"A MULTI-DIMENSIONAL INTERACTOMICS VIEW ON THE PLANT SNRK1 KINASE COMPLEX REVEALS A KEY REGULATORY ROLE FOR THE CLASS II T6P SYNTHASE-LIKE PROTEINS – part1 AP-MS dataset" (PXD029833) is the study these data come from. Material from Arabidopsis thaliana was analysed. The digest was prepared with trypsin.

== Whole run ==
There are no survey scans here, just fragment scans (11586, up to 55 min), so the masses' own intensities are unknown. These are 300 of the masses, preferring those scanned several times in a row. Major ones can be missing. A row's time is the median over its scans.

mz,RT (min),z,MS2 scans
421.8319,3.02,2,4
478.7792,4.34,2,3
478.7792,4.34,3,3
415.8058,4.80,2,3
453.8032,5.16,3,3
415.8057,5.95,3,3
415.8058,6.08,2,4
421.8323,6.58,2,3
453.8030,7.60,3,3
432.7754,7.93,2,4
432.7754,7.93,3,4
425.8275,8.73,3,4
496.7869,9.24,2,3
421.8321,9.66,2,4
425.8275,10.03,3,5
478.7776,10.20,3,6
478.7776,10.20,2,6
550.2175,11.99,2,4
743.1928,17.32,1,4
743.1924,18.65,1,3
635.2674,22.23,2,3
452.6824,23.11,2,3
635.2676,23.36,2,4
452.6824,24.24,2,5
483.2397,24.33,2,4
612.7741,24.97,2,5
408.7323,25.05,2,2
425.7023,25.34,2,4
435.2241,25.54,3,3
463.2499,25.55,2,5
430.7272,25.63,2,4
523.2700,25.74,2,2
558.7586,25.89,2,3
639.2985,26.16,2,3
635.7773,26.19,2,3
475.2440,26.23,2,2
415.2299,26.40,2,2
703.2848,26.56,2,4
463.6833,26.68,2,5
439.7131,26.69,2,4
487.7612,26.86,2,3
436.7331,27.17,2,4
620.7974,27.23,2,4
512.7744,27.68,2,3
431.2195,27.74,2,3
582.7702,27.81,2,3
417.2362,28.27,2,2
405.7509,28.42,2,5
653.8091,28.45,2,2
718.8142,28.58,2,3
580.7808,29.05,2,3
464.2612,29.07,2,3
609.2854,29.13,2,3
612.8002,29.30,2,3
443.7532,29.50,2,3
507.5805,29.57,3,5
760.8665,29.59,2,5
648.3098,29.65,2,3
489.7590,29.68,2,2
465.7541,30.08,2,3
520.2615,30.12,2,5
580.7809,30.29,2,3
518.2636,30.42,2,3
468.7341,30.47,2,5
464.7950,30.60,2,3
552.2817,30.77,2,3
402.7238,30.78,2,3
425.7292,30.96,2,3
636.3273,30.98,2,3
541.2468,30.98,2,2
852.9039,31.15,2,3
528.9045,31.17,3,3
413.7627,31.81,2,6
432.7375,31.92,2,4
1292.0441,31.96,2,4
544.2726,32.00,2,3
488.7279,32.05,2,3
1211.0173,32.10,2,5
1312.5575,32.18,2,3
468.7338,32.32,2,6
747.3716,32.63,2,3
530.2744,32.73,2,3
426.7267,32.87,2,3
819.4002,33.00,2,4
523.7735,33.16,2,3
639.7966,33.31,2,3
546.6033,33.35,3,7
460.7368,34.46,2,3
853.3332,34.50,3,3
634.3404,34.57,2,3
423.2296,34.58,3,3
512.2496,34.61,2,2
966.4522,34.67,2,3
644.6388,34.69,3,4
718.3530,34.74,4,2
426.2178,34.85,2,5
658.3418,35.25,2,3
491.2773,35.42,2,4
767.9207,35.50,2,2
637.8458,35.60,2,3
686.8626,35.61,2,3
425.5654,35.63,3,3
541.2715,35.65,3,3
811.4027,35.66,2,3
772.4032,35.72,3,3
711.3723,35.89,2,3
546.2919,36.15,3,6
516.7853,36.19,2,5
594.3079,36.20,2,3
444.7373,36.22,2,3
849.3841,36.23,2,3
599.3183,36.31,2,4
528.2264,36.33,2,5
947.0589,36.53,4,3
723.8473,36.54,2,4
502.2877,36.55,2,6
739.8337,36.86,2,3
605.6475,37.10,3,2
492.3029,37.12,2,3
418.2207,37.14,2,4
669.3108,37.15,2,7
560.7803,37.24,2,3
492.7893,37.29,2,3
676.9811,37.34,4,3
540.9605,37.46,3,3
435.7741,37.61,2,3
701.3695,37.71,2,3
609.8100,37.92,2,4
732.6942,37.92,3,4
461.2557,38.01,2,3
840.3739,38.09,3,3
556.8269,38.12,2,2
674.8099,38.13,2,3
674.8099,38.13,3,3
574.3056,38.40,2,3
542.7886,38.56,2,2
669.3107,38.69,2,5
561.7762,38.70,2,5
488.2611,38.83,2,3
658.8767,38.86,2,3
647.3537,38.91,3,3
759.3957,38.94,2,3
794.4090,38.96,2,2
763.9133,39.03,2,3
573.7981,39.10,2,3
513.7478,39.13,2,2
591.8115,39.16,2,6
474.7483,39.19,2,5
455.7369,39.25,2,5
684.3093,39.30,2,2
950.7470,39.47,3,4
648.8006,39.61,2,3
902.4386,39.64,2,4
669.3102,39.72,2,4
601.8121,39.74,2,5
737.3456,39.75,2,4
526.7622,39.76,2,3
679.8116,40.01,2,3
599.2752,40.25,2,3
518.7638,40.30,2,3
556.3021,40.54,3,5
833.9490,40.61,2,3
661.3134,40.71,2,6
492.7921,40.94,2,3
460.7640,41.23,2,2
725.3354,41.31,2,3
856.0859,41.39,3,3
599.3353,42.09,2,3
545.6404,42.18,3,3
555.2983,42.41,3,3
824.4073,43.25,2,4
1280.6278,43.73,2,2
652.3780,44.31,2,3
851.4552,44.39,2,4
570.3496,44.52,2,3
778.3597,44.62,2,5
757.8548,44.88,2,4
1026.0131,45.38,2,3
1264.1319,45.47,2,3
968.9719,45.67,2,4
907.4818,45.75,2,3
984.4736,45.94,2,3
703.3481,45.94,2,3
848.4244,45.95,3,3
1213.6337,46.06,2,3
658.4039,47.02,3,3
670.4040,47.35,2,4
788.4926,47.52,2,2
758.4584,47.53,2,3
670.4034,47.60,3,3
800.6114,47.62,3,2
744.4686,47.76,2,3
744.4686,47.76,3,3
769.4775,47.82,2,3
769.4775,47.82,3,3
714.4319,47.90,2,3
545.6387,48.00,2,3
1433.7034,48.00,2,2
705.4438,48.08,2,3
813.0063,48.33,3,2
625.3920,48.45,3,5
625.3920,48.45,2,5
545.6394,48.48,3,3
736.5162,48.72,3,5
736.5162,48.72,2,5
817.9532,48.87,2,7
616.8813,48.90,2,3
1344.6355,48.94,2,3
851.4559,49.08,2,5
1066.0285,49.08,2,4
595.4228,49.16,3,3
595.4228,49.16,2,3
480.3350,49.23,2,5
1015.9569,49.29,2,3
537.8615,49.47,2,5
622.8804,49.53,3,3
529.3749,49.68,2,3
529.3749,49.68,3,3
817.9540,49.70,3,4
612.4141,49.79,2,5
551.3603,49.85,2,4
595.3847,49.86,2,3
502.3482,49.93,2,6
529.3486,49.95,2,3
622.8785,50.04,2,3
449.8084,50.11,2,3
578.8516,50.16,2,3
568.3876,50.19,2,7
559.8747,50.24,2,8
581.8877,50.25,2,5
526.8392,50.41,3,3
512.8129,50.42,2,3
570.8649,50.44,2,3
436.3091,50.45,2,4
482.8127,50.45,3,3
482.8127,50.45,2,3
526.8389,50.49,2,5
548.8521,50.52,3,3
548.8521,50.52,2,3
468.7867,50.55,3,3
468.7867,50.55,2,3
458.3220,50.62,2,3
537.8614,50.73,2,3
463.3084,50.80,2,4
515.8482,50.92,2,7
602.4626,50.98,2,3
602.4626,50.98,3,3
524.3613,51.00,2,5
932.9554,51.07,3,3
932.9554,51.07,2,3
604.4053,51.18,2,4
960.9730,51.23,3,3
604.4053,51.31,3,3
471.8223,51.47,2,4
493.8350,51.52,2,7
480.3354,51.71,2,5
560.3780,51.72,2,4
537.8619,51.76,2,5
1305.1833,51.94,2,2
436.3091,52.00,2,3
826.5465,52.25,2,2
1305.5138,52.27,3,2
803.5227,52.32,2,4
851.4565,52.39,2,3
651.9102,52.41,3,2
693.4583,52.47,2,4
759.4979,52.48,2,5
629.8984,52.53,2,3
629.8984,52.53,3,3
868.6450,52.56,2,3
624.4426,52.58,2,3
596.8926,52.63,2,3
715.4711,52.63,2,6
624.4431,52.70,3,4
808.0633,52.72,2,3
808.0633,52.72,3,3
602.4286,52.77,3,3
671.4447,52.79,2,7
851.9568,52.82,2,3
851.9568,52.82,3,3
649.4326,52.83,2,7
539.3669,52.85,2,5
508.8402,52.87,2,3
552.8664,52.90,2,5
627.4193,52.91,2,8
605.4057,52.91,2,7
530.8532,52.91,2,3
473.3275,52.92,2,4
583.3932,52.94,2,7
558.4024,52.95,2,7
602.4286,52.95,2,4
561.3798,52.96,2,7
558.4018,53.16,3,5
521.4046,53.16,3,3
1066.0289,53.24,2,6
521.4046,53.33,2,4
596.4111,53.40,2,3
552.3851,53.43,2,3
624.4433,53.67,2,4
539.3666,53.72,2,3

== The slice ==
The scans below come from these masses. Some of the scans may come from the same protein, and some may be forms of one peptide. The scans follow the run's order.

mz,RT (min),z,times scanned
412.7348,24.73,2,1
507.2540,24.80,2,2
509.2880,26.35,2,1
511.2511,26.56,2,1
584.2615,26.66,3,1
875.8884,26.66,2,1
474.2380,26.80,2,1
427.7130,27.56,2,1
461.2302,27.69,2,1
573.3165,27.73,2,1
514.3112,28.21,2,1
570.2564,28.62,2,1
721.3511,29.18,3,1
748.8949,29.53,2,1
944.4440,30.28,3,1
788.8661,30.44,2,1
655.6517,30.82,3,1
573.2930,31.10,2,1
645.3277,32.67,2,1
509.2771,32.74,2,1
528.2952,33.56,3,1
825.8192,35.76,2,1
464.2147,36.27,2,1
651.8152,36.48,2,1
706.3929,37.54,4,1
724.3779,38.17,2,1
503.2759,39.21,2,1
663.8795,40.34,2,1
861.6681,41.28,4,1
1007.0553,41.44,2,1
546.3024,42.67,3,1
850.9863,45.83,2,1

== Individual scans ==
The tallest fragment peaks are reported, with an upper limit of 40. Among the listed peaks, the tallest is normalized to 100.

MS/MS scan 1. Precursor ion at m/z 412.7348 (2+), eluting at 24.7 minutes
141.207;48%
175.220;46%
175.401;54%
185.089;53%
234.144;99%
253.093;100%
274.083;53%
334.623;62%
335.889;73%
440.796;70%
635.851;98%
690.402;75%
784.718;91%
Possible peptides:
1. HDKPLSK | 80%
2. other | 20%
Source protein: DEAD-box ATP-dependent RNA helicase 16 (RH16, Q9SW44), if the peptide is right
What each peak is: y2 = 234.144 | b2 = 253.093

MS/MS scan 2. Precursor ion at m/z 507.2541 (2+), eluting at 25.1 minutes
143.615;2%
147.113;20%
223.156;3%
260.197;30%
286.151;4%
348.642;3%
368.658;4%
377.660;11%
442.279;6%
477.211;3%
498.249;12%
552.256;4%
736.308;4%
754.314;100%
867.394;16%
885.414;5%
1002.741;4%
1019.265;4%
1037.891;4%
Possible peptides:
1. ERHESDLK | 98%
Source protein: Eukaryotic translation initiation factor 3 subunit A (TIF3A1, Q9LD55)
What each peak is: y1 = 147.113 | y2 = 260.197 | b2 = 286.151 | b6-H2O²⁺ = 368.658 | b6²⁺ = 377.660 | precursor-H2O²⁺ = 498.249 | b4 = 552.256 | b6-H2O = 736.308 | b6 = 754.314 | b7 = 867.394

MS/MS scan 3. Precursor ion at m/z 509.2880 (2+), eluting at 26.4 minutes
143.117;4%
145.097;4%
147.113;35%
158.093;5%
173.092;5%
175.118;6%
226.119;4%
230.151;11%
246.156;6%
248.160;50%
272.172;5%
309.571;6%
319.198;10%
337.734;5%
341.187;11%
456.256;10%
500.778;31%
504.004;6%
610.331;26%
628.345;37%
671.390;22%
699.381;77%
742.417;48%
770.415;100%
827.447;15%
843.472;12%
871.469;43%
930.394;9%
Possible peptides:
1. RVEAATAATK | 99%
Source protein: Protein SWOLLEN 1 (SWO1, F4JP43)
What each peak is: int(AT-CO) = 145.097 | y1 = 147.113 | int(AT) = 173.092 | y2-H2O = 230.151 | y2 = 248.160 | y3 = 319.198 | b7-H2O²⁺ = 341.187 | b4 = 456.256 | precursor-NH3²⁺ = 500.778 | b6-H2O = 610.331 | b6 = 628.345 | b7 = 699.381 | a8 = 742.417 | b8 = 770.415 | a9 = 843.472 | b9 = 871.469

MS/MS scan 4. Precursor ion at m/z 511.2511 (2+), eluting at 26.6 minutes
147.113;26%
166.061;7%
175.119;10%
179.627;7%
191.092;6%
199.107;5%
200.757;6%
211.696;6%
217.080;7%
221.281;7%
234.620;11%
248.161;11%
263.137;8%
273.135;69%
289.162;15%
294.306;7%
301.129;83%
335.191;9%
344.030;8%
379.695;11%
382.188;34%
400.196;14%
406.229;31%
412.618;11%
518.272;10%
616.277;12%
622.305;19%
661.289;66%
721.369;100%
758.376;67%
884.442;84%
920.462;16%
Possible peptides:
1. HYVSEASTK | 99%
Source protein: Protein SWOLLEN 1 (SWO1, F4JP43)
What each peak is: y1 = 147.113 | int(SE) = 217.080 | y2 = 248.161 | int(YV) = 263.137 | a2 = 273.135 | b2 = 301.129 | y3 = 335.191 | b3-H2O = 382.188 | b3 = 400.196 | y4 = 406.229 | b5 = 616.277 | y6 = 622.305 | y7 = 721.369 | y8 = 884.442

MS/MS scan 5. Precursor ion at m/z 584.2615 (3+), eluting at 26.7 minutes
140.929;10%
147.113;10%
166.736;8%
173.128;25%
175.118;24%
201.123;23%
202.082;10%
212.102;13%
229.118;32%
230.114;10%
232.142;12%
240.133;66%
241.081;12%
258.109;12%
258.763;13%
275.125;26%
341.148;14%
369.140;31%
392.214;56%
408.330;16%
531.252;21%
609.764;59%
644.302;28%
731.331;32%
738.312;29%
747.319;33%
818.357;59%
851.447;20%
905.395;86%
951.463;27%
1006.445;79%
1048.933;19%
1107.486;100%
Possible peptides:
1. GTVEEQTTSSSHDTGSK | 99%
Source protein: Protein SWOLLEN 1 (SWO1, F4JP43)
What each peak is: y1 = 147.113 | int(TV-CO) = 173.128 | int(TV) = 201.123 | int(QT-H2O) = 212.102 | int(VE) = 229.118 | int(QT) = 230.114 | b3-H2O = 240.133 | int(EQ) = 258.109 | y4 = 392.214 | y12-NH3²⁺ = 609.764 | y6 = 644.302 | y7 = 731.331 | y14-H2O²⁺ = 738.312 | y14²⁺ = 747.319 | y8 = 818.357 | y9 = 905.395 | y10 = 1006.445 | b11 = 1107.486

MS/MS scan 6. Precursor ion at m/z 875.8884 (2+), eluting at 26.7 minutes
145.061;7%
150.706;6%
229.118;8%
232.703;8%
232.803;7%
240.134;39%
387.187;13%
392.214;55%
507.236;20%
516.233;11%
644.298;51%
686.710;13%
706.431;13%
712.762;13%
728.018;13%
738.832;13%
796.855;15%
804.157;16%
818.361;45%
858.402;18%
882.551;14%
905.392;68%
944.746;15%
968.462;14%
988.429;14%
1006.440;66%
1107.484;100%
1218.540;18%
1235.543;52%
Same neutral mass as scan 5, at another charge and at about the same time. Recurring here: scan 5's b11, y4, y8, y9 and y10.
Possible peptides:
1. GTVEEQTTSSSHDTGSK | 99%
Source protein: Protein SWOLLEN 1 (SWO1, F4JP43)
What each peak is: int(GS) = 145.061 | int(VE) = 229.118 | b3-H2O = 240.134 | b4 = 387.187 | y4 = 392.214 | y5 = 507.236 | b5 = 516.233 | y15²⁺ = 796.855 | y8 = 818.361 | y9 = 905.392 | y10-H2O = 988.429 | y10 = 1006.440 | b11 = 1107.484 | y12 = 1235.543

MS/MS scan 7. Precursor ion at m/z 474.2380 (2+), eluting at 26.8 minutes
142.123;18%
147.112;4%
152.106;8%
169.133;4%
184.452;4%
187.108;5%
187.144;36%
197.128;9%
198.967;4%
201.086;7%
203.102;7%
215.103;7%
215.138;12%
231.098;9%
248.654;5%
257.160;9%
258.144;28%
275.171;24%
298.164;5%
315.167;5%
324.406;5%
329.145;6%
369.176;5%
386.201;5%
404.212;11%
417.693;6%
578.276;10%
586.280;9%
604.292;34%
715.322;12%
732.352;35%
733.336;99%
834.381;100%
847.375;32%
Possible peptides:
1. LTEEAEQK | 99%
Source protein: Eukaryotic translation initiation factor 3 subunit A (TIF3A1, Q9LD55)
What each peak is: y1 = 147.112 | a2 = 187.144 | b2-H2O = 197.128 | int(EA) = 201.086 | int(TE-CO) = 203.102 | b2 = 215.138 | int(TE) = 231.098 | y2-H2O = 257.160 | y2-NH3 = 258.144 | y2 = 275.171 | int(AEQ) = 329.145 | y3-H2O = 386.201 | y3 = 404.212 | y7²⁺ = 417.693 | y5-H2O = 586.280 | y5 = 604.292 | y6-H2O = 715.322 | y6 = 733.336 | y7 = 834.381

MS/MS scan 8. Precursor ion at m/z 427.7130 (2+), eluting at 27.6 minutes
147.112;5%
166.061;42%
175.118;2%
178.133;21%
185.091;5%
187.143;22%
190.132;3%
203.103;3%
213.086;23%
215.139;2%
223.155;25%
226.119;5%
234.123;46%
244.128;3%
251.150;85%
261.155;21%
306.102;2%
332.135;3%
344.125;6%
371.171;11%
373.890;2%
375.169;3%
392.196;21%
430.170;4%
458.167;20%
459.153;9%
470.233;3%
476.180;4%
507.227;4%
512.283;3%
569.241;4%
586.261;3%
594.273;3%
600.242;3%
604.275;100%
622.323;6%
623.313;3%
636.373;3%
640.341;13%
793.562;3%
Possible peptides:
1. LHPDMNK | 99%
Source protein: Chaperone protein dnaJ GFA2, mitochondrial (GFA2, Q8GWW8)
What each peak is: y1 = 147.112 | int(PD-CO) = 185.091 | int(PD) = 213.086 | a2 = 223.155 | y2-NH3 = 244.128 | b2 = 251.150 | y2 = 261.155 | int(PDM) = 344.125 | y6²⁺ = 371.171 | y3-NH3 = 375.169 | y3 = 392.196 | int(PDMN) = 458.167 | y4 = 507.227 | y5-H2O = 586.261 | b5 = 594.273 | y5 = 604.275

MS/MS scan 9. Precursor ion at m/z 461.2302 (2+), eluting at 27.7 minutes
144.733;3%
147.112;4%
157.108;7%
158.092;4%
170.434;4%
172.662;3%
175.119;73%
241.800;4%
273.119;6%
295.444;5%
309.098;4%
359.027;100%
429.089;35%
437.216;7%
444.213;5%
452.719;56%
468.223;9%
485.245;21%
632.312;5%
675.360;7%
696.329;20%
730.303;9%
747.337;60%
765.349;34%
Possible peptides:
1. RQAEFDR | 98%
Source protein: Eukaryotic translation initiation factor 3 subunit A (TIF3A1, Q9LD55)
What each peak is: y1-H2O = 157.108 | y1-NH3 = 158.092 | y1 = 175.119 | y2-NH3 = 273.119 | y3 = 437.216 | precursor-NH3²⁺ = 452.719 | b4-NH3 = 468.223 | b4 = 485.245 | b5 = 632.312 | b6-NH3 = 730.303 | b6 = 747.337 | y6 = 765.349

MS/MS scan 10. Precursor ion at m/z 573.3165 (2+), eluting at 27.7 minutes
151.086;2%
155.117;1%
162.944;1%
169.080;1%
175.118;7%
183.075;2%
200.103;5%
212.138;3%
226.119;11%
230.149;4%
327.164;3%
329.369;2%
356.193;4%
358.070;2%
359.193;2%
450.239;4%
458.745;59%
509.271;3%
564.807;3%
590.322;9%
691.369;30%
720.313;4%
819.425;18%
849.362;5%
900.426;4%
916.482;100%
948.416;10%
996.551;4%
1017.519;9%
Possible peptides:
1. KTPQTTNLSR | 99%
Source protein: DNA ligase 1 (LIG1, Q42572)
What each peak is: y1 = 175.118 | b2-H2O = 212.138 | int(PQ) = 226.119 | b2 = 230.149 | int(TPQ) = 327.164 | y8²⁺ = 458.745 | y9²⁺ = 509.271 | precursor-NH3²⁺ = 564.807 | y5 = 590.322 | y6 = 691.369 | y7 = 819.425 | y8 = 916.482 | y9 = 1017.519

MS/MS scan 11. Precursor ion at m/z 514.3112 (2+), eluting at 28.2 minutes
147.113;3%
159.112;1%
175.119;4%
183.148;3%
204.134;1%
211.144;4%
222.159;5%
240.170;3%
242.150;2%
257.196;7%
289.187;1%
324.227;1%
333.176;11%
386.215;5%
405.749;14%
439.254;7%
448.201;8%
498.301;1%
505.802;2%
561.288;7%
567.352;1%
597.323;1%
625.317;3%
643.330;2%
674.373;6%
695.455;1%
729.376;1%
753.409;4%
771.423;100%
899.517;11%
Possible peptides:
1. KKPLLDGEK | 99%
Source protein: Eukaryotic translation initiation factor 3 subunit A (TIF3A1, Q9LD55)
What each peak is: y1 = 147.113 | int(PL-CO) = 183.148 | int(PL) = 211.144 | b2-NH3 = 240.170 | b2 = 257.196 | int(PLL) = 324.227 | y3 = 333.176 | y7²⁺ = 386.215 | int(PLLD) = 439.254 | y4 = 448.201 | y5 = 561.288 | int(PLLDGE) = 625.317 | y6 = 674.373 | y7-H2O = 753.409 | y7 = 771.423 | y8 = 899.517

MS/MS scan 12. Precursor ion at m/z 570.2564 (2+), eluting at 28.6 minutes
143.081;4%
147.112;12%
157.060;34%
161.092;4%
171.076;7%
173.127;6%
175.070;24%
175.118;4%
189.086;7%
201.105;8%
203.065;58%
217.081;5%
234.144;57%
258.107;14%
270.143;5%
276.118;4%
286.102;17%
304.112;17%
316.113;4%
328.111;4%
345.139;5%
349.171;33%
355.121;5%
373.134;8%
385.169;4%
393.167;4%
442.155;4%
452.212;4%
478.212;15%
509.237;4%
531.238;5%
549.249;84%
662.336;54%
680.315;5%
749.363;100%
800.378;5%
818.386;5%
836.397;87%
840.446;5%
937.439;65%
Possible peptides:
1. SDTSSIAEDSK | 99%
Source protein: DNA ligase 1 (LIG1, Q42572)
What each peak is: y1 = 147.112 | int(TS-CO) = 161.092 | int(TS-H2O) = 171.076 | a2 = 175.070 | int(TS) = 189.086 | b2 = 203.065 | int(DT) = 217.081 | y2 = 234.144 | a3 = 276.118 | b3-H2O = 286.102 | b3 = 304.112 | int(AED) = 316.113 | y3 = 349.171 | b4-H2O = 373.134 | y4 = 478.212 | y5-H2O = 531.238 | y5 = 549.249 | y6 = 662.336 | y7 = 749.363 | y8-H2O = 818.386 | y8 = 836.397 | y9 = 937.439

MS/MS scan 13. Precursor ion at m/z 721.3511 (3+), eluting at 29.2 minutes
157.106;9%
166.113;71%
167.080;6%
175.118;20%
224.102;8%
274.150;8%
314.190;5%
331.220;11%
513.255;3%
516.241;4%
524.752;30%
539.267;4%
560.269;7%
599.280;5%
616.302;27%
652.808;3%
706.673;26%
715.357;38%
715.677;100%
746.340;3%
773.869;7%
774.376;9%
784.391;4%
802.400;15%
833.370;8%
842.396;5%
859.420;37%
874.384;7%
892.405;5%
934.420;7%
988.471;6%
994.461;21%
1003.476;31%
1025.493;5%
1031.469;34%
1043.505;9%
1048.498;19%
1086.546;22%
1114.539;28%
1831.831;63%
Possible peptides:
1. RQTTEVSGPSAPTSSETDRR | 90%
Source protein: Eukaryotic translation initiation factor 3 subunit A (TIF3A1, Q9LD55)
What each peak is: y1-H2O = 157.106 | y2²⁺ = 166.113 | y1 = 175.118 | y4²⁺ = 274.150 | y2-NH3 = 314.190 | y2 = 331.220 | b10-H2O²⁺ = 513.255 | y9-NH3²⁺ = 516.241 | y9²⁺ = 524.752 | y10²⁺ = 560.269 | b5-NH3 = 599.280 | b5 = 616.302 | precursor-NH3³⁺ = 715.677 | y6-NH3 = 746.340 | y15²⁺ = 773.869 | y15²⁺+i = 774.376 | b7-H2O = 784.391 | b7 = 802.400 | y7-NH3 = 833.370 | b8-NH3 = 842.396 | b8 = 859.420 | y8-NH3 = 934.420 | b19²⁺ = 994.461 | y19²⁺ = 1003.476 | b10-H2O = 1025.493 | y9-NH3 = 1031.469 | b10 = 1043.505 | y9 = 1048.498 | a11 = 1086.546 | b11 = 1114.539 | b18 = 1831.831

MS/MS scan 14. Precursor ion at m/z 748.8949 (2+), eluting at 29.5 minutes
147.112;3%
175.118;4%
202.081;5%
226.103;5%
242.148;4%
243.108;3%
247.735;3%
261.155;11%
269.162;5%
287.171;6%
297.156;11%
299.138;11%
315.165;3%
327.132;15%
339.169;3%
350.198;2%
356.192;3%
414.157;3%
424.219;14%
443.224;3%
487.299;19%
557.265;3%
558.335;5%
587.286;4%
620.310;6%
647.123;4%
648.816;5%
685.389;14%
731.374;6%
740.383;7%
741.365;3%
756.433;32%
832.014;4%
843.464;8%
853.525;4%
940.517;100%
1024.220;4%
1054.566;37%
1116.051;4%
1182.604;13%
Possible peptides:
1. GGSLQNPSPTAPSRK | 99%
Source protein: DUF7725 domain-containing protein (At5g53620, A0A178UAS7)
What each peak is: y1 = 147.112 | b3 = 202.081 | int(LQ) = 242.148 | int(QN) = 243.108 | a4 = 287.171 | b4-H2O = 297.156 | b4 = 315.165 | int(LQN) = 356.192 | b5 = 443.224 | y4 = 487.299 | b6 = 557.265 | y5 = 558.335 | precursor-NH3²⁺ = 740.383 | y7 = 756.433 | y8 = 843.464 | y9 = 940.517 | y10 = 1054.566 | y11 = 1182.604

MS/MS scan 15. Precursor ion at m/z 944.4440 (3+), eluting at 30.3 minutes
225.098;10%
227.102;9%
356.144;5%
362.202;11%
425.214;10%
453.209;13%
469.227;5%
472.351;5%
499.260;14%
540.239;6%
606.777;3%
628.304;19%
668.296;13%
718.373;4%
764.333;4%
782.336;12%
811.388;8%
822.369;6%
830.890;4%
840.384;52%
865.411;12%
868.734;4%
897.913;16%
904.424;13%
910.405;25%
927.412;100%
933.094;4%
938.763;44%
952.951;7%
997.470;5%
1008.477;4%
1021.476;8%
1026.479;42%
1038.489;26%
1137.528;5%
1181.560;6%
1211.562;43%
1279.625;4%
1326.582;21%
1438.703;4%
Possible peptides:
1. LDSHSQNQKPEELNGQVSPDEHSGAK | 99%
Source protein: DUF7725 domain-containing protein (At5g53620, A0A178UAS7)
What each peak is: int(SH) = 225.098 | int(PE) = 227.102 | int(PEE) = 356.144 | y4 = 362.202 | a4 = 425.214 | b4 = 453.209 | int(PEEL) = 469.227 | y5 = 499.260 | b5 = 540.239 | y6 = 628.304 | b6 = 668.296 | b7-H2O = 764.333 | b7 = 782.336 | y8-H2O = 822.369 | y8 = 840.384 | b8 = 910.405 | y9 = 927.412 | precursor-NH3³⁺ = 938.763 | b17²⁺ = 952.951 | y10-H2O = 1008.477 | b9-NH3 = 1021.476 | y10 = 1026.479 | b9 = 1038.489 | y12 = 1211.562 | y14 = 1438.703

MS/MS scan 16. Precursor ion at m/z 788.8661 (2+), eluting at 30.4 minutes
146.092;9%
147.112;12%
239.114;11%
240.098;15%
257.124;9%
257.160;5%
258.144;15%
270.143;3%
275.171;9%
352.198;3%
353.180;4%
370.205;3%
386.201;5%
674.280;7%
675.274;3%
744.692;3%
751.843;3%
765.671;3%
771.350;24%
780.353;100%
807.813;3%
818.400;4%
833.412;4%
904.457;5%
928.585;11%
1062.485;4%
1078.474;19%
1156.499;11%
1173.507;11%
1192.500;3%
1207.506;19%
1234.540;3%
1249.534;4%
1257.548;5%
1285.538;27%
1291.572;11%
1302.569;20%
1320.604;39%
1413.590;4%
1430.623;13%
Possible peptides:
1. QQLEMEREEEQK | 99%
Source protein: Eukaryotic translation initiation factor 3 subunit A (TIF3A1, Q9LD55)
What each peak is: y1 = 147.112 | b2-H2O = 239.114 | b2-NH3 = 240.098 | b2 = 257.124 | y2-H2O = 257.160 | y2-NH3 = 258.144 | y2 = 275.171 | b3-H2O = 352.198 | b3-NH3 = 353.180 | b3 = 370.205 | y3-H2O = 386.201 | precursor-NH3²⁺ = 780.353 | y6 = 818.400 | y8 = 1078.474 | b9-NH3 = 1156.499 | b9 = 1173.507 | y9 = 1207.506 | b10-NH3 = 1285.538 | b10 = 1302.569 | y10 = 1320.604 | b11-NH3 = 1413.590 | b11 = 1430.623

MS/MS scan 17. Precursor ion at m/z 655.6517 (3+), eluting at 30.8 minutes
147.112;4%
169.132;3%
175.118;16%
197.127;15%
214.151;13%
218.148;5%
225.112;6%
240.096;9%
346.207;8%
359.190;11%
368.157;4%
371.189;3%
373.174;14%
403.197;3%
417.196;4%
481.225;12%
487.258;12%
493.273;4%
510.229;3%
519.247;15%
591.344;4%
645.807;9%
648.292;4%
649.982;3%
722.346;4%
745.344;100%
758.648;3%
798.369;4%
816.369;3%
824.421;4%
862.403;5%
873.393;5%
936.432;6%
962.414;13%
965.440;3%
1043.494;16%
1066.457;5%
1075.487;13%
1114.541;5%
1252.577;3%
Possible peptides:
1. QIEQQSHAGLQPETQDR | 99%
Source protein: Protein SWOLLEN 1 (SWO1, F4JP43)
What each peak is: y1 = 175.118 | a2 = 214.151 | b3 = 371.189 | y6²⁺ = 373.174 | b7-H2O²⁺ = 417.196 | b9-H2O²⁺ = 481.225 | y4 = 519.247 | y5 = 648.292 | precursor-NH3³⁺ = 649.982 | y6 = 745.344 | y15²⁺ = 862.403 | y7 = 873.393 | b9-NH3 = 962.414 | y9 = 1043.494 | b10-NH3 = 1075.487 | y10 = 1114.541

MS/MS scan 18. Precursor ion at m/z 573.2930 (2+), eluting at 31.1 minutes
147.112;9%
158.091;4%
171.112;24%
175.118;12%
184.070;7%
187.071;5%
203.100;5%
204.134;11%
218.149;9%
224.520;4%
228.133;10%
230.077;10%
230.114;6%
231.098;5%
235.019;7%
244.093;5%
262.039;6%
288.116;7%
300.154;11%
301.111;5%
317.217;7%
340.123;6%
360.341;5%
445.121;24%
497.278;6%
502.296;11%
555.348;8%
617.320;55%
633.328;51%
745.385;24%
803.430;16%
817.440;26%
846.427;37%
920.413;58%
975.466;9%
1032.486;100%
Possible peptides:
1. IGETQDANLGK | 99%
Source protein: DNA ligase 1 (LIG1, Q42572)
What each peak is: y1 = 147.112 | b2 = 171.112 | int(GE) = 187.071 | int(ET-CO) = 203.100 | y2 = 204.134 | int(NL) = 228.133 | int(TQ) = 230.114 | int(ET) = 231.098 | int(QD) = 244.093 | int(GET) = 288.116 | b3 = 300.154 | int(DAN) = 301.111 | y3 = 317.217 | y5 = 502.296 | y6 = 617.320 | y7 = 745.385 | y8 = 846.427 | y9 = 975.466 | y10 = 1032.486

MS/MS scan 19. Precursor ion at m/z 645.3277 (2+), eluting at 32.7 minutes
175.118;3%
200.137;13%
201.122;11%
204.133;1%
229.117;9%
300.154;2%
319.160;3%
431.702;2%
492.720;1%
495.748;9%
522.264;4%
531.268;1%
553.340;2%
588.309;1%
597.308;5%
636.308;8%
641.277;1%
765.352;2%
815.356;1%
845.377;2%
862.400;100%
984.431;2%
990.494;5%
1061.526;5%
Possible peptides:
1. DLAKPENPYSR | 99%
Source protein: Protein OXIDATIVE STRESS 3 LIKE 1 (O3L1, Q9C593)
What each peak is: y1 = 175.118 | int(AK) = 200.137 | a2 = 201.122 | b2 = 229.117 | b3 = 300.154 | b6-NH3²⁺ = 319.160 | y7²⁺ = 431.702 | y8²⁺ = 495.748 | y4 = 522.264 | y9²⁺ = 531.268 | y5 = 636.308 | y6 = 765.352 | y7-NH3 = 845.377 | y7 = 862.400 | y8 = 990.494 | y9 = 1061.526

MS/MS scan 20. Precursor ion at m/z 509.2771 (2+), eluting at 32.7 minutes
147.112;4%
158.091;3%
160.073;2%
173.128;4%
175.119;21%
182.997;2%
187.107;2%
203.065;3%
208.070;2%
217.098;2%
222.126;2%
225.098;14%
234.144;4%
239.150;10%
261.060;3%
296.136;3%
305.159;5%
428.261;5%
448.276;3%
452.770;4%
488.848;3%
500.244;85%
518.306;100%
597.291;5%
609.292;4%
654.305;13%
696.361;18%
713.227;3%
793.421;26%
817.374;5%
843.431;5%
Possible peptides:
1. VREDPVFR | 95%
Source protein: Chaperone protein dnaJ GFA2, mitochondrial (GFA2, Q8GWW8)
What each peak is: y1-NH3 = 158.091 | y1 = 175.119 | b2-NH3 = 239.150 | y2-NH3 = 305.159 | b4 = 500.244 | y4 = 518.306 | b5 = 597.291 | b6 = 696.361 | b7 = 843.431

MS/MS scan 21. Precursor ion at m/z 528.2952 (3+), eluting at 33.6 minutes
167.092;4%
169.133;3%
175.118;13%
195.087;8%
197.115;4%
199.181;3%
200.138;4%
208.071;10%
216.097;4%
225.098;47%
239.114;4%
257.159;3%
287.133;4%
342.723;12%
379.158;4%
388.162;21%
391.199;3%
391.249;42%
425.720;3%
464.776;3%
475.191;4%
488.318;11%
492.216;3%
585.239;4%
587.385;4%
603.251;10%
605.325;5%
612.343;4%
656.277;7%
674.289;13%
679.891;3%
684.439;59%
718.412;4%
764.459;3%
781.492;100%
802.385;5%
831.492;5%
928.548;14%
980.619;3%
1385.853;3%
Possible peptides:
1. SHYSQAKPPVTIVR | 99%
Source protein: Serine/threonine-protein kinase TOR (TOR, Q9FR53)
What each peak is: y1 = 175.118 | int(AK) = 200.138 | int(SQ) = 216.097 | b2 = 225.098 | y2-NH3 = 257.159 | int(SQA) = 287.133 | y6²⁺ = 342.723 | int(YSQ) = 379.158 | b3 = 388.162 | y7²⁺ = 391.249 | b4 = 475.191 | y4 = 488.318 | b5-H2O = 585.239 | y5 = 587.385 | b5 = 603.251 | b6-H2O = 656.277 | b6 = 674.289 | y12²⁺ = 679.891 | y6 = 684.439 | y7-NH3 = 764.459 | y7 = 781.492 | b7 = 802.385 | y9 = 980.619

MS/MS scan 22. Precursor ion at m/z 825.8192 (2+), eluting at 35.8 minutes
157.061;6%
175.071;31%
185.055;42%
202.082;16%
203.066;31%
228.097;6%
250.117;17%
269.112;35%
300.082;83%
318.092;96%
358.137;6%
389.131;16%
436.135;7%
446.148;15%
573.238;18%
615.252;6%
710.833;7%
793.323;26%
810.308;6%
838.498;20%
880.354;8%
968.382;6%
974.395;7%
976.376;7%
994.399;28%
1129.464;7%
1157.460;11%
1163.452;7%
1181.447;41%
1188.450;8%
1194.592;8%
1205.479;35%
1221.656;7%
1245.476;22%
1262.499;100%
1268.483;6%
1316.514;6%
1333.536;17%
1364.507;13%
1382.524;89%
Possible peptides:
1. DSDAGGSSFHGYSNYS | 99%
Source protein: UBP1-associated proteins 1A (UBA1A, Q9SHZ6)
What each peak is: a2 = 175.071 | b2-H2O = 185.055 | int(SN) = 202.082 | b2 = 203.066 | y2 = 269.112 | b3-H2O = 300.082 | b3 = 318.092 | b4 = 389.131 | b5 = 446.148 | y7-NH3 = 810.308 | y8 = 974.395 | b12-H2O = 1163.452 | b12 = 1181.447 | y11-NH3 = 1188.450 | y11 = 1205.479 | y12-NH3 = 1245.476 | y12 = 1262.499 | b13 = 1268.483 | y13-NH3 = 1316.514 | y13 = 1333.536 | b14-H2O = 1364.507 | b14 = 1382.524

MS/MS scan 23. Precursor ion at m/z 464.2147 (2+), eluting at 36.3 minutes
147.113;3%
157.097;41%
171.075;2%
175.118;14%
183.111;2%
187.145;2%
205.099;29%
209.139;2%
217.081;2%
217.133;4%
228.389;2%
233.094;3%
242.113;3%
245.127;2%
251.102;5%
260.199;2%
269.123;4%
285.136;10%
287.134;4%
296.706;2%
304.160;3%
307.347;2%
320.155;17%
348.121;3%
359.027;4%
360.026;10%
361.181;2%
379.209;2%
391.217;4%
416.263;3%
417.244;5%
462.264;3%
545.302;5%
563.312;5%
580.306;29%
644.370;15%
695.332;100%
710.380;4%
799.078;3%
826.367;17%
Possible peptides:
1. TMDYLER | 99%
Source protein: Eukaryotic translation initiation factor 3 subunit A (TIF3A1, Q9LD55)
What each peak is: y1 = 175.118 | a2 = 205.099 | b2 = 233.094 | y2-NH3 = 287.134 | y2 = 304.160 | b3 = 348.121 | y3 = 417.244 | y4 = 580.306 | y5 = 695.332 | y6 = 826.367

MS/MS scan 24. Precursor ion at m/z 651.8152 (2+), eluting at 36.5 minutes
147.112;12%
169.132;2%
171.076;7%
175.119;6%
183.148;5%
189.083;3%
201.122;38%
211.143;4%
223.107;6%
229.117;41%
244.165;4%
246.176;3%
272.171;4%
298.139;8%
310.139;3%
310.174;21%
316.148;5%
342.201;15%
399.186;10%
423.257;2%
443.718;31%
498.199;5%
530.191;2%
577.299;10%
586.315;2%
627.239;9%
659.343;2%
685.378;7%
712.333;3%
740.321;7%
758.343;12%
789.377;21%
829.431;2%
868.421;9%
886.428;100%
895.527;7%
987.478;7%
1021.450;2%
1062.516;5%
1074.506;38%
Possible peptides:
1. VESTPPDGMELK | 99%
Source protein: Protein SGT1 homolog B (SGT1B, Q9SUT5)
What each peak is: y1 = 147.112 | a2 = 201.122 | b2 = 229.117 | b3-H2O = 298.139 | int(PPD) = 310.139 | b3 = 316.148 | b4-H2O = 399.186 | y8²⁺ = 443.718 | int(PPDGM) = 498.199 | int(PDGME) = 530.191 | y5 = 577.299 | int(PPDGME) = 627.239 | y7 = 789.377 | y8-H2O = 868.421 | y8 = 886.428 | y9 = 987.478 | y10 = 1074.506

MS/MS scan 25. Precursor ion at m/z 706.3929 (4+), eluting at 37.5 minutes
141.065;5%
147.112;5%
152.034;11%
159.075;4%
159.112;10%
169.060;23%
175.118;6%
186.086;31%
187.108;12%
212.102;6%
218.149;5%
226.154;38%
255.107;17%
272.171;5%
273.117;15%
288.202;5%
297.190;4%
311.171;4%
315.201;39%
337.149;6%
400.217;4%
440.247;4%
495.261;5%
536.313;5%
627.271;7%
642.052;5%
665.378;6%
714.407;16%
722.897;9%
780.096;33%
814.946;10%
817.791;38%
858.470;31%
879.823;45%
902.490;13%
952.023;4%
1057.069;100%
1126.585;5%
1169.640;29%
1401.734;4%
Possible peptides:
1. GQSVLPKPNVSSALSQRPVYPSSKPAK | 90%
Source protein: Protein SGT1 homolog B (SGT1B, Q9SUT5)
What each peak is: int(SA-H2O) = 141.065 | y1 = 147.112 | int(SA) = 159.075 | int(SV-CO) = 159.112 | b2-NH3 = 169.060 | b2 = 186.086 | int(SV) = 187.108 | int(PN) = 212.102 | y2 = 218.149 | int(PK) = 226.154 | b3-H2O = 255.107 | b3 = 273.117 | y3-H2O = 297.190 | int(PNV) = 311.171 | y3 = 315.201 | int(ALSQ) = 400.217 | int(PKPNV) = 536.313 | y7 = 714.407 | y13²⁺ = 722.897 | y22³⁺ = 780.096 | y23³⁺ = 817.791 | y16²⁺ = 858.470 | y25³⁺ = 879.823 | y20²⁺ = 1057.069 | y22²⁺ = 1169.640

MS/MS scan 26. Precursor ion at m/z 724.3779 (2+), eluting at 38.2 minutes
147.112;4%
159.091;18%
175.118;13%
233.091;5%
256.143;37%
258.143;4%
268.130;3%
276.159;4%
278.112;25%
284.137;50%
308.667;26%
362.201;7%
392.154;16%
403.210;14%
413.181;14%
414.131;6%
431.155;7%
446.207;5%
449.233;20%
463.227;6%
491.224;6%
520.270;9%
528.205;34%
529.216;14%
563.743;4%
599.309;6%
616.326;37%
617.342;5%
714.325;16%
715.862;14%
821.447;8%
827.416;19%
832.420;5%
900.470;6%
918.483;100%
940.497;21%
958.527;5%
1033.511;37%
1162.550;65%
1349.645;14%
Possible peptides:
1. YNNVLLDGRPMR | 99%
Source protein: THO complex subunit 4D (ALY4, Q6NQ72)
What each peak is: y1 = 175.118 | b2 = 278.112 | b3 = 392.154 | y3 = 403.210 | a4 = 463.227 | b4 = 491.224 | y5-NH3 = 599.309 | y5 = 616.326 | y6-NH3 = 714.325 | precursor-NH3²⁺ = 715.862 | y7-NH3 = 827.416 | b7 = 832.420 | y8-NH3 = 940.497

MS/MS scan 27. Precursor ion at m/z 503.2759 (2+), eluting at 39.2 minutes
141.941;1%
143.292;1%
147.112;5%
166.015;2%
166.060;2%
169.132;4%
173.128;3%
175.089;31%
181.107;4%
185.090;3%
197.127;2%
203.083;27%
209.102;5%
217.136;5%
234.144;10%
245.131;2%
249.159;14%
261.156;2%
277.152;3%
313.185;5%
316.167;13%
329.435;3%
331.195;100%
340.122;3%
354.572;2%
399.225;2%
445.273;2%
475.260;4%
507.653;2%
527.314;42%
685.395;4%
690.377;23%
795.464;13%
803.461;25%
Possible peptides:
1. AMLYPVPSK | 99%
Source protein: Eukaryotic translation initiation factor 3 subunit A (TIF3A1, Q9LD55)
What each peak is: y1 = 147.112 | int(PV-CO) = 169.132 | a2 = 175.089 | int(PS) = 185.090 | int(PV) = 197.127 | b2 = 203.083 | int(ML-CO) = 217.136 | y2 = 234.144 | int(ML) = 245.131 | int(LY-CO) = 249.159 | int(LY) = 277.152 | y3-H2O = 313.185 | b3 = 316.167 | y3 = 331.195 | y5 = 527.314 | y6 = 690.377 | y7 = 803.461

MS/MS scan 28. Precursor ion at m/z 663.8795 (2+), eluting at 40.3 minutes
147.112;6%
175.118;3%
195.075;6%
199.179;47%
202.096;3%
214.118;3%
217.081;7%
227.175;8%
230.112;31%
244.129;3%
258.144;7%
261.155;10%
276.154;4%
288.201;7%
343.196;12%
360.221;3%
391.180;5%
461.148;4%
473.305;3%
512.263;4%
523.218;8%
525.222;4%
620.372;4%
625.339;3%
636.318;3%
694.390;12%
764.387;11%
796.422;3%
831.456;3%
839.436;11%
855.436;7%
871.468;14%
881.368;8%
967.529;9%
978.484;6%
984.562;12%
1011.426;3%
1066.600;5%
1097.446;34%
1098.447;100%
Possible peptides:
1. TQLINHFLVNK | 99%
Source protein: GTP-binding protein At2g22870 (EMB2001, O81004)
What each peak is: y1 = 147.112 | b2 = 230.112 | y2-NH3 = 244.129 | y2 = 261.155 | b3 = 343.196 | y3 = 360.221 | y4 = 473.305 | y5 = 620.372 | y7 = 871.468 | b8 = 967.529 | y8 = 984.562 | b9 = 1066.600

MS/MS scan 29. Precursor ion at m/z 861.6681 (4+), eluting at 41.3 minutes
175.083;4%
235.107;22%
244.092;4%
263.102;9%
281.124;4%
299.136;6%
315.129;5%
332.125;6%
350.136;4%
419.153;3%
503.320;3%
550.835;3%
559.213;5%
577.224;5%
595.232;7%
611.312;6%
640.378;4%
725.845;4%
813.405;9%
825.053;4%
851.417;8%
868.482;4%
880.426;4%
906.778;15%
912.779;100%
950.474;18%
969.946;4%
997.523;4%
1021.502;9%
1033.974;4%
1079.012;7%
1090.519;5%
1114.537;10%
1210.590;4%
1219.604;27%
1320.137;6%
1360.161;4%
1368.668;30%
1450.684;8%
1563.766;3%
Possible peptides:
1. DFSSSAIPSNPIADHNNLLGGDSHEVEHGLSVK | 99%
Source protein: Serine/threonine-protein kinase TOR (TOR, Q9FR53)
What each peak is: a2 = 235.107 | b2 = 263.102 | int(PSN-H2O) = 281.124 | int(PSN) = 299.136 | b3-H2O = 332.125 | b3 = 350.136 | b4-H2O = 419.153 | y5 = 503.320 | b6-H2O = 577.224 | b6 = 595.232 | y11²⁺ = 611.312 | y6 = 640.378 | y14²⁺ = 725.845 | y23³⁺ = 813.405 | y24³⁺ = 851.417 | y8 = 868.482 | y25³⁺ = 880.426 | y26³⁺ = 912.779 | y27³⁺ = 950.474 | y9 = 997.523 | y19²⁺ = 1021.502 | y20²⁺ = 1079.012 | y21²⁺ = 1114.537 | y23-H2O²⁺ = 1210.590 | y23²⁺ = 1219.604 | y25²⁺ = 1320.137 | y26-NH3²⁺ = 1360.161 | y26²⁺ = 1368.668 | y14 = 1450.684 | y15 = 1563.766

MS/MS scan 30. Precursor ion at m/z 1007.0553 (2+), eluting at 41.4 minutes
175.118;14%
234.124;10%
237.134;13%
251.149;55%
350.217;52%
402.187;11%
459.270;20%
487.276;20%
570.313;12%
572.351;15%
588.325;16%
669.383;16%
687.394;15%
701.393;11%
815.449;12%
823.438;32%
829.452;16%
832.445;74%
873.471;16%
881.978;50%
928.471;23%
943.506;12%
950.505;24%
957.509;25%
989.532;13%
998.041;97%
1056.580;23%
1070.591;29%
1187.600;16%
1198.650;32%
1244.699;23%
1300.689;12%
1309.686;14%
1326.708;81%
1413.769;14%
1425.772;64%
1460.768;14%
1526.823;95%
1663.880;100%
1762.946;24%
Possible peptides:
1. LHVHTVQQLQQELANVR | 99%
Source protein: DUF7725 domain-containing protein (At5g53620, A0A178UAS7)
What each peak is: y1 = 175.118 | int(HV) = 237.134 | b2 = 251.149 | b3 = 350.217 | y4 = 459.270 | b4 = 487.276 | b5-H2O = 570.313 | y5 = 572.351 | b5 = 588.325 | b6-H2O = 669.383 | b6 = 687.394 | y6 = 701.393 | b7 = 815.449 | y14-H2O²⁺ = 823.438 | y7 = 829.452 | y14²⁺ = 832.445 | y15-NH3²⁺ = 873.471 | y15²⁺ = 881.978 | b8 = 943.506 | y16²⁺ = 950.505 | y8 = 957.509 | precursor-H2O²⁺ = 998.041 | y9 = 1070.591 | y10 = 1198.650 | y11-NH3 = 1309.686 | y11 = 1326.708 | y12 = 1425.772 | y13 = 1526.823 | y14 = 1663.880 | y15 = 1762.946

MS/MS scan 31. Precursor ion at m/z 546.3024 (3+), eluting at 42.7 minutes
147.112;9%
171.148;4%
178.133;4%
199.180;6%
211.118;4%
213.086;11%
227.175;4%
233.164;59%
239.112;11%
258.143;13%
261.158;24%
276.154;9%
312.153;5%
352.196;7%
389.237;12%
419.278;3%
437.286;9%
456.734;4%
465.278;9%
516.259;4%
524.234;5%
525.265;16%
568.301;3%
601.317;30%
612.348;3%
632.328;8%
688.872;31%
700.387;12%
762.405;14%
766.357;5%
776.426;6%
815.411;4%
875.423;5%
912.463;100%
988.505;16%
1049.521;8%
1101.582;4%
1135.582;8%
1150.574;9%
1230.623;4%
Possible peptides:
1. LFLLTHPDVPDIEK | 99%
Source protein: 26S proteasome non-ATPase regulatory subunit 6 homolog (RPN7, Q93Y35)
What each peak is: y1 = 147.112 | int(LL-CO) = 199.180 | int(TH-CO) = 211.118 | int(PD) = 213.086 | int(LL) = 227.175 | a2 = 233.164 | int(TH) = 239.112 | y2-H2O = 258.143 | b2 = 261.158 | y2 = 276.154 | int(PDV) = 312.153 | int(LTH) = 352.196 | y3 = 389.237 | y8²⁺ = 456.734 | int(LLTH) = 465.278 | y9-H2O²⁺ = 516.259 | int(PDVPD) = 524.234 | y9²⁺ = 525.265 | y5 = 601.317 | y11²⁺ = 632.328 | y12²⁺ = 688.872 | y6 = 700.387 | y13²⁺ = 762.405 | y7 = 815.411 | y8 = 912.463 | y9 = 1049.521 | y10 = 1150.574

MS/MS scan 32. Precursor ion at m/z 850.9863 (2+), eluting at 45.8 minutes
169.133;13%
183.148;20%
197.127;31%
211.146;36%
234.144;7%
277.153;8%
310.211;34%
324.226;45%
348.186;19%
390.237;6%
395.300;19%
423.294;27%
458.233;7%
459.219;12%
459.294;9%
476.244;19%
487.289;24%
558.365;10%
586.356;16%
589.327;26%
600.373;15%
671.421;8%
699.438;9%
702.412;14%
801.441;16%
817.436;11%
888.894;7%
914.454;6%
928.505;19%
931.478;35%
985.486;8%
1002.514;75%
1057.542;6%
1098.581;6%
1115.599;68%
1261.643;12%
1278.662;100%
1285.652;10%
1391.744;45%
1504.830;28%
Possible peptides:
1. VPLLYLANDILQNSK | 99%
Source protein: CID domain-containing protein (At5g10060, A0A5S9Y2V8)
What each peak is: a2 = 169.133 | b2 = 197.127 | y2 = 234.144 | int(LY) = 277.153 | b3 = 310.211 | int(PLL) = 324.226 | y3 = 348.186 | int(LLY) = 390.237 | a4 = 395.300 | b4 = 423.294 | y4-H2O = 458.233 | y4-NH3 = 459.219 | y4 = 476.244 | int(PLLY) = 487.289 | a5 = 558.365 | b5 = 586.356 | y5 = 589.327 | int(PLLYL) = 600.373 | b6 = 699.438 | y6 = 702.412 | y14²⁺ = 801.441 | y7 = 817.436 | y8-NH3 = 914.454 | y8 = 931.478 | y9-NH3 = 985.486 | y9 = 1002.514 | y10-NH3 = 1098.581 | y10 = 1115.599 | y11-NH3 = 1261.643 | y11 = 1278.662 | y12 = 1391.744 | y13 = 1504.830

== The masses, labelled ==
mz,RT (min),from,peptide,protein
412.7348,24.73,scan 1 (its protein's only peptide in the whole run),HDKPLSK (uncertain),"RH16, if the peptide is right (rests on one peptide)"
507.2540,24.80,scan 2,ERHESDLK,TIF3A1
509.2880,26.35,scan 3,RVEAATAATK,SWO1
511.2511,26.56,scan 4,HYVSEASTK,SWO1
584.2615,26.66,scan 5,GTVEEQTTSSSHDTGSK,SWO1
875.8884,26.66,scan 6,GTVEEQTTSSSHDTGSK,SWO1
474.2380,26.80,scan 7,LTEEAEQK,TIF3A1
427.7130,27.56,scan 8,LHPDMNK,GFA2
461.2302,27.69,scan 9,RQAEFDR,TIF3A1
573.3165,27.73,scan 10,KTPQTTNLSR,LIG1
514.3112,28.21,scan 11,KKPLLDGEK,TIF3A1
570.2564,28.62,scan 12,SDTSSIAEDSK,LIG1
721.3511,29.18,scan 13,RQTTEVSGPSAPTSSETDRR,TIF3A1
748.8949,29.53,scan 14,GGSLQNPSPTAPSRK,DUF7725 domain-containing protein (A0A178UAS7)
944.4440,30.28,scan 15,LDSHSQNQKPEELNGQVSPDEHSGAK,DUF7725 domain-containing protein (A0A178UAS7)
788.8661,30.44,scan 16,QQLEMEREEEQK,TIF3A1
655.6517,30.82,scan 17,QIEQQSHAGLQPETQDR,SWO1
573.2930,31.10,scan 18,IGETQDANLGK,LIG1
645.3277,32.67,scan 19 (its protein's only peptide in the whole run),DLAKPENPYSR,O3L1 (rests on one peptide)
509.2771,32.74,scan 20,VREDPVFR,GFA2
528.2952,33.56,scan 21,SHYSQAKPPVTIVR,TOR
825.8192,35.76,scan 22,DSDAGGSSFHGYSNYS,UBA1A
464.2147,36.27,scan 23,TMDYLER,TIF3A1
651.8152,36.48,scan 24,VESTPPDGMELK,SGT1B
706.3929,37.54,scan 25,GQSVLPKPNVSSALSQRPVYPSSKPAK,SGT1B
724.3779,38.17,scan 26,YNNVLLDGRPMR,ALY4
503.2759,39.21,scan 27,AMLYPVPSK,TIF3A1
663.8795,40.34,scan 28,TQLINHFLVNK,EMB2001
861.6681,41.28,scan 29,DFSSSAIPSNPIADHNNLLGGDSHEVEHGLSVK,TOR
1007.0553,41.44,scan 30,LHVHTVQQLQQELANVR,DUF7725 domain-containing protein (A0A178UAS7)
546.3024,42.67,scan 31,LFLLTHPDVPDIEK,RPN7
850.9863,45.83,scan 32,VPLLYLANDILQNSK,CID domain-containing protein (A0A5S9Y2V8)

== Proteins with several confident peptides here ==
- Scans 2, 7, 9, 11, 13, 16, 23 and 27: 8 peptides of Eukaryotic translation initiation factor 3 subunit A (TIF3A1, Q9LD55). These scans cover residues 534-542, 581-592, 599-606, 648-656, 687-693, 731-738, 761-767 and 902-921 of its 987 residues.
- Scans 3, 4, 5, 6 and 17: 4 peptides of Protein SWOLLEN 1 (SWO1, F4JP43). These scans cover residues 1310-1326, 1416-1425, 1837-1845 and 1939-1955 of its 2037 residues.
- Scans 8 and 20: 2 peptides of Chaperone protein dnaJ GFA2, mitochondrial (GFA2, Q8GWW8). These scans cover residues 121-127 and 344-351 of its 456 residues.
- Scans 10, 12 and 18: 3 peptides of DNA ligase 1 (LIG1, Q42572). These scans cover residues 70-79, 86-96 and 122-132 of its 790 residues.
- Scans 14, 15 and 30: 3 peptides of DUF7725 domain-containing protein (At5g53620, A0A178UAS7). These scans cover residues 13-27, 282-298 and 503-528 of its 682 residues.
- Scans 21 and 29: 2 peptides of Serine/threonine-protein kinase TOR (TOR, Q9FR53). These scans cover residues 465-478 and 2422-2454 of its 2481 residues.
- Scans 24 and 25: 2 peptides of Protein SGT1 homolog B (SGT1B, Q9SUT5). These scans cover residues 250-276 and 343-354 of its 358 residues.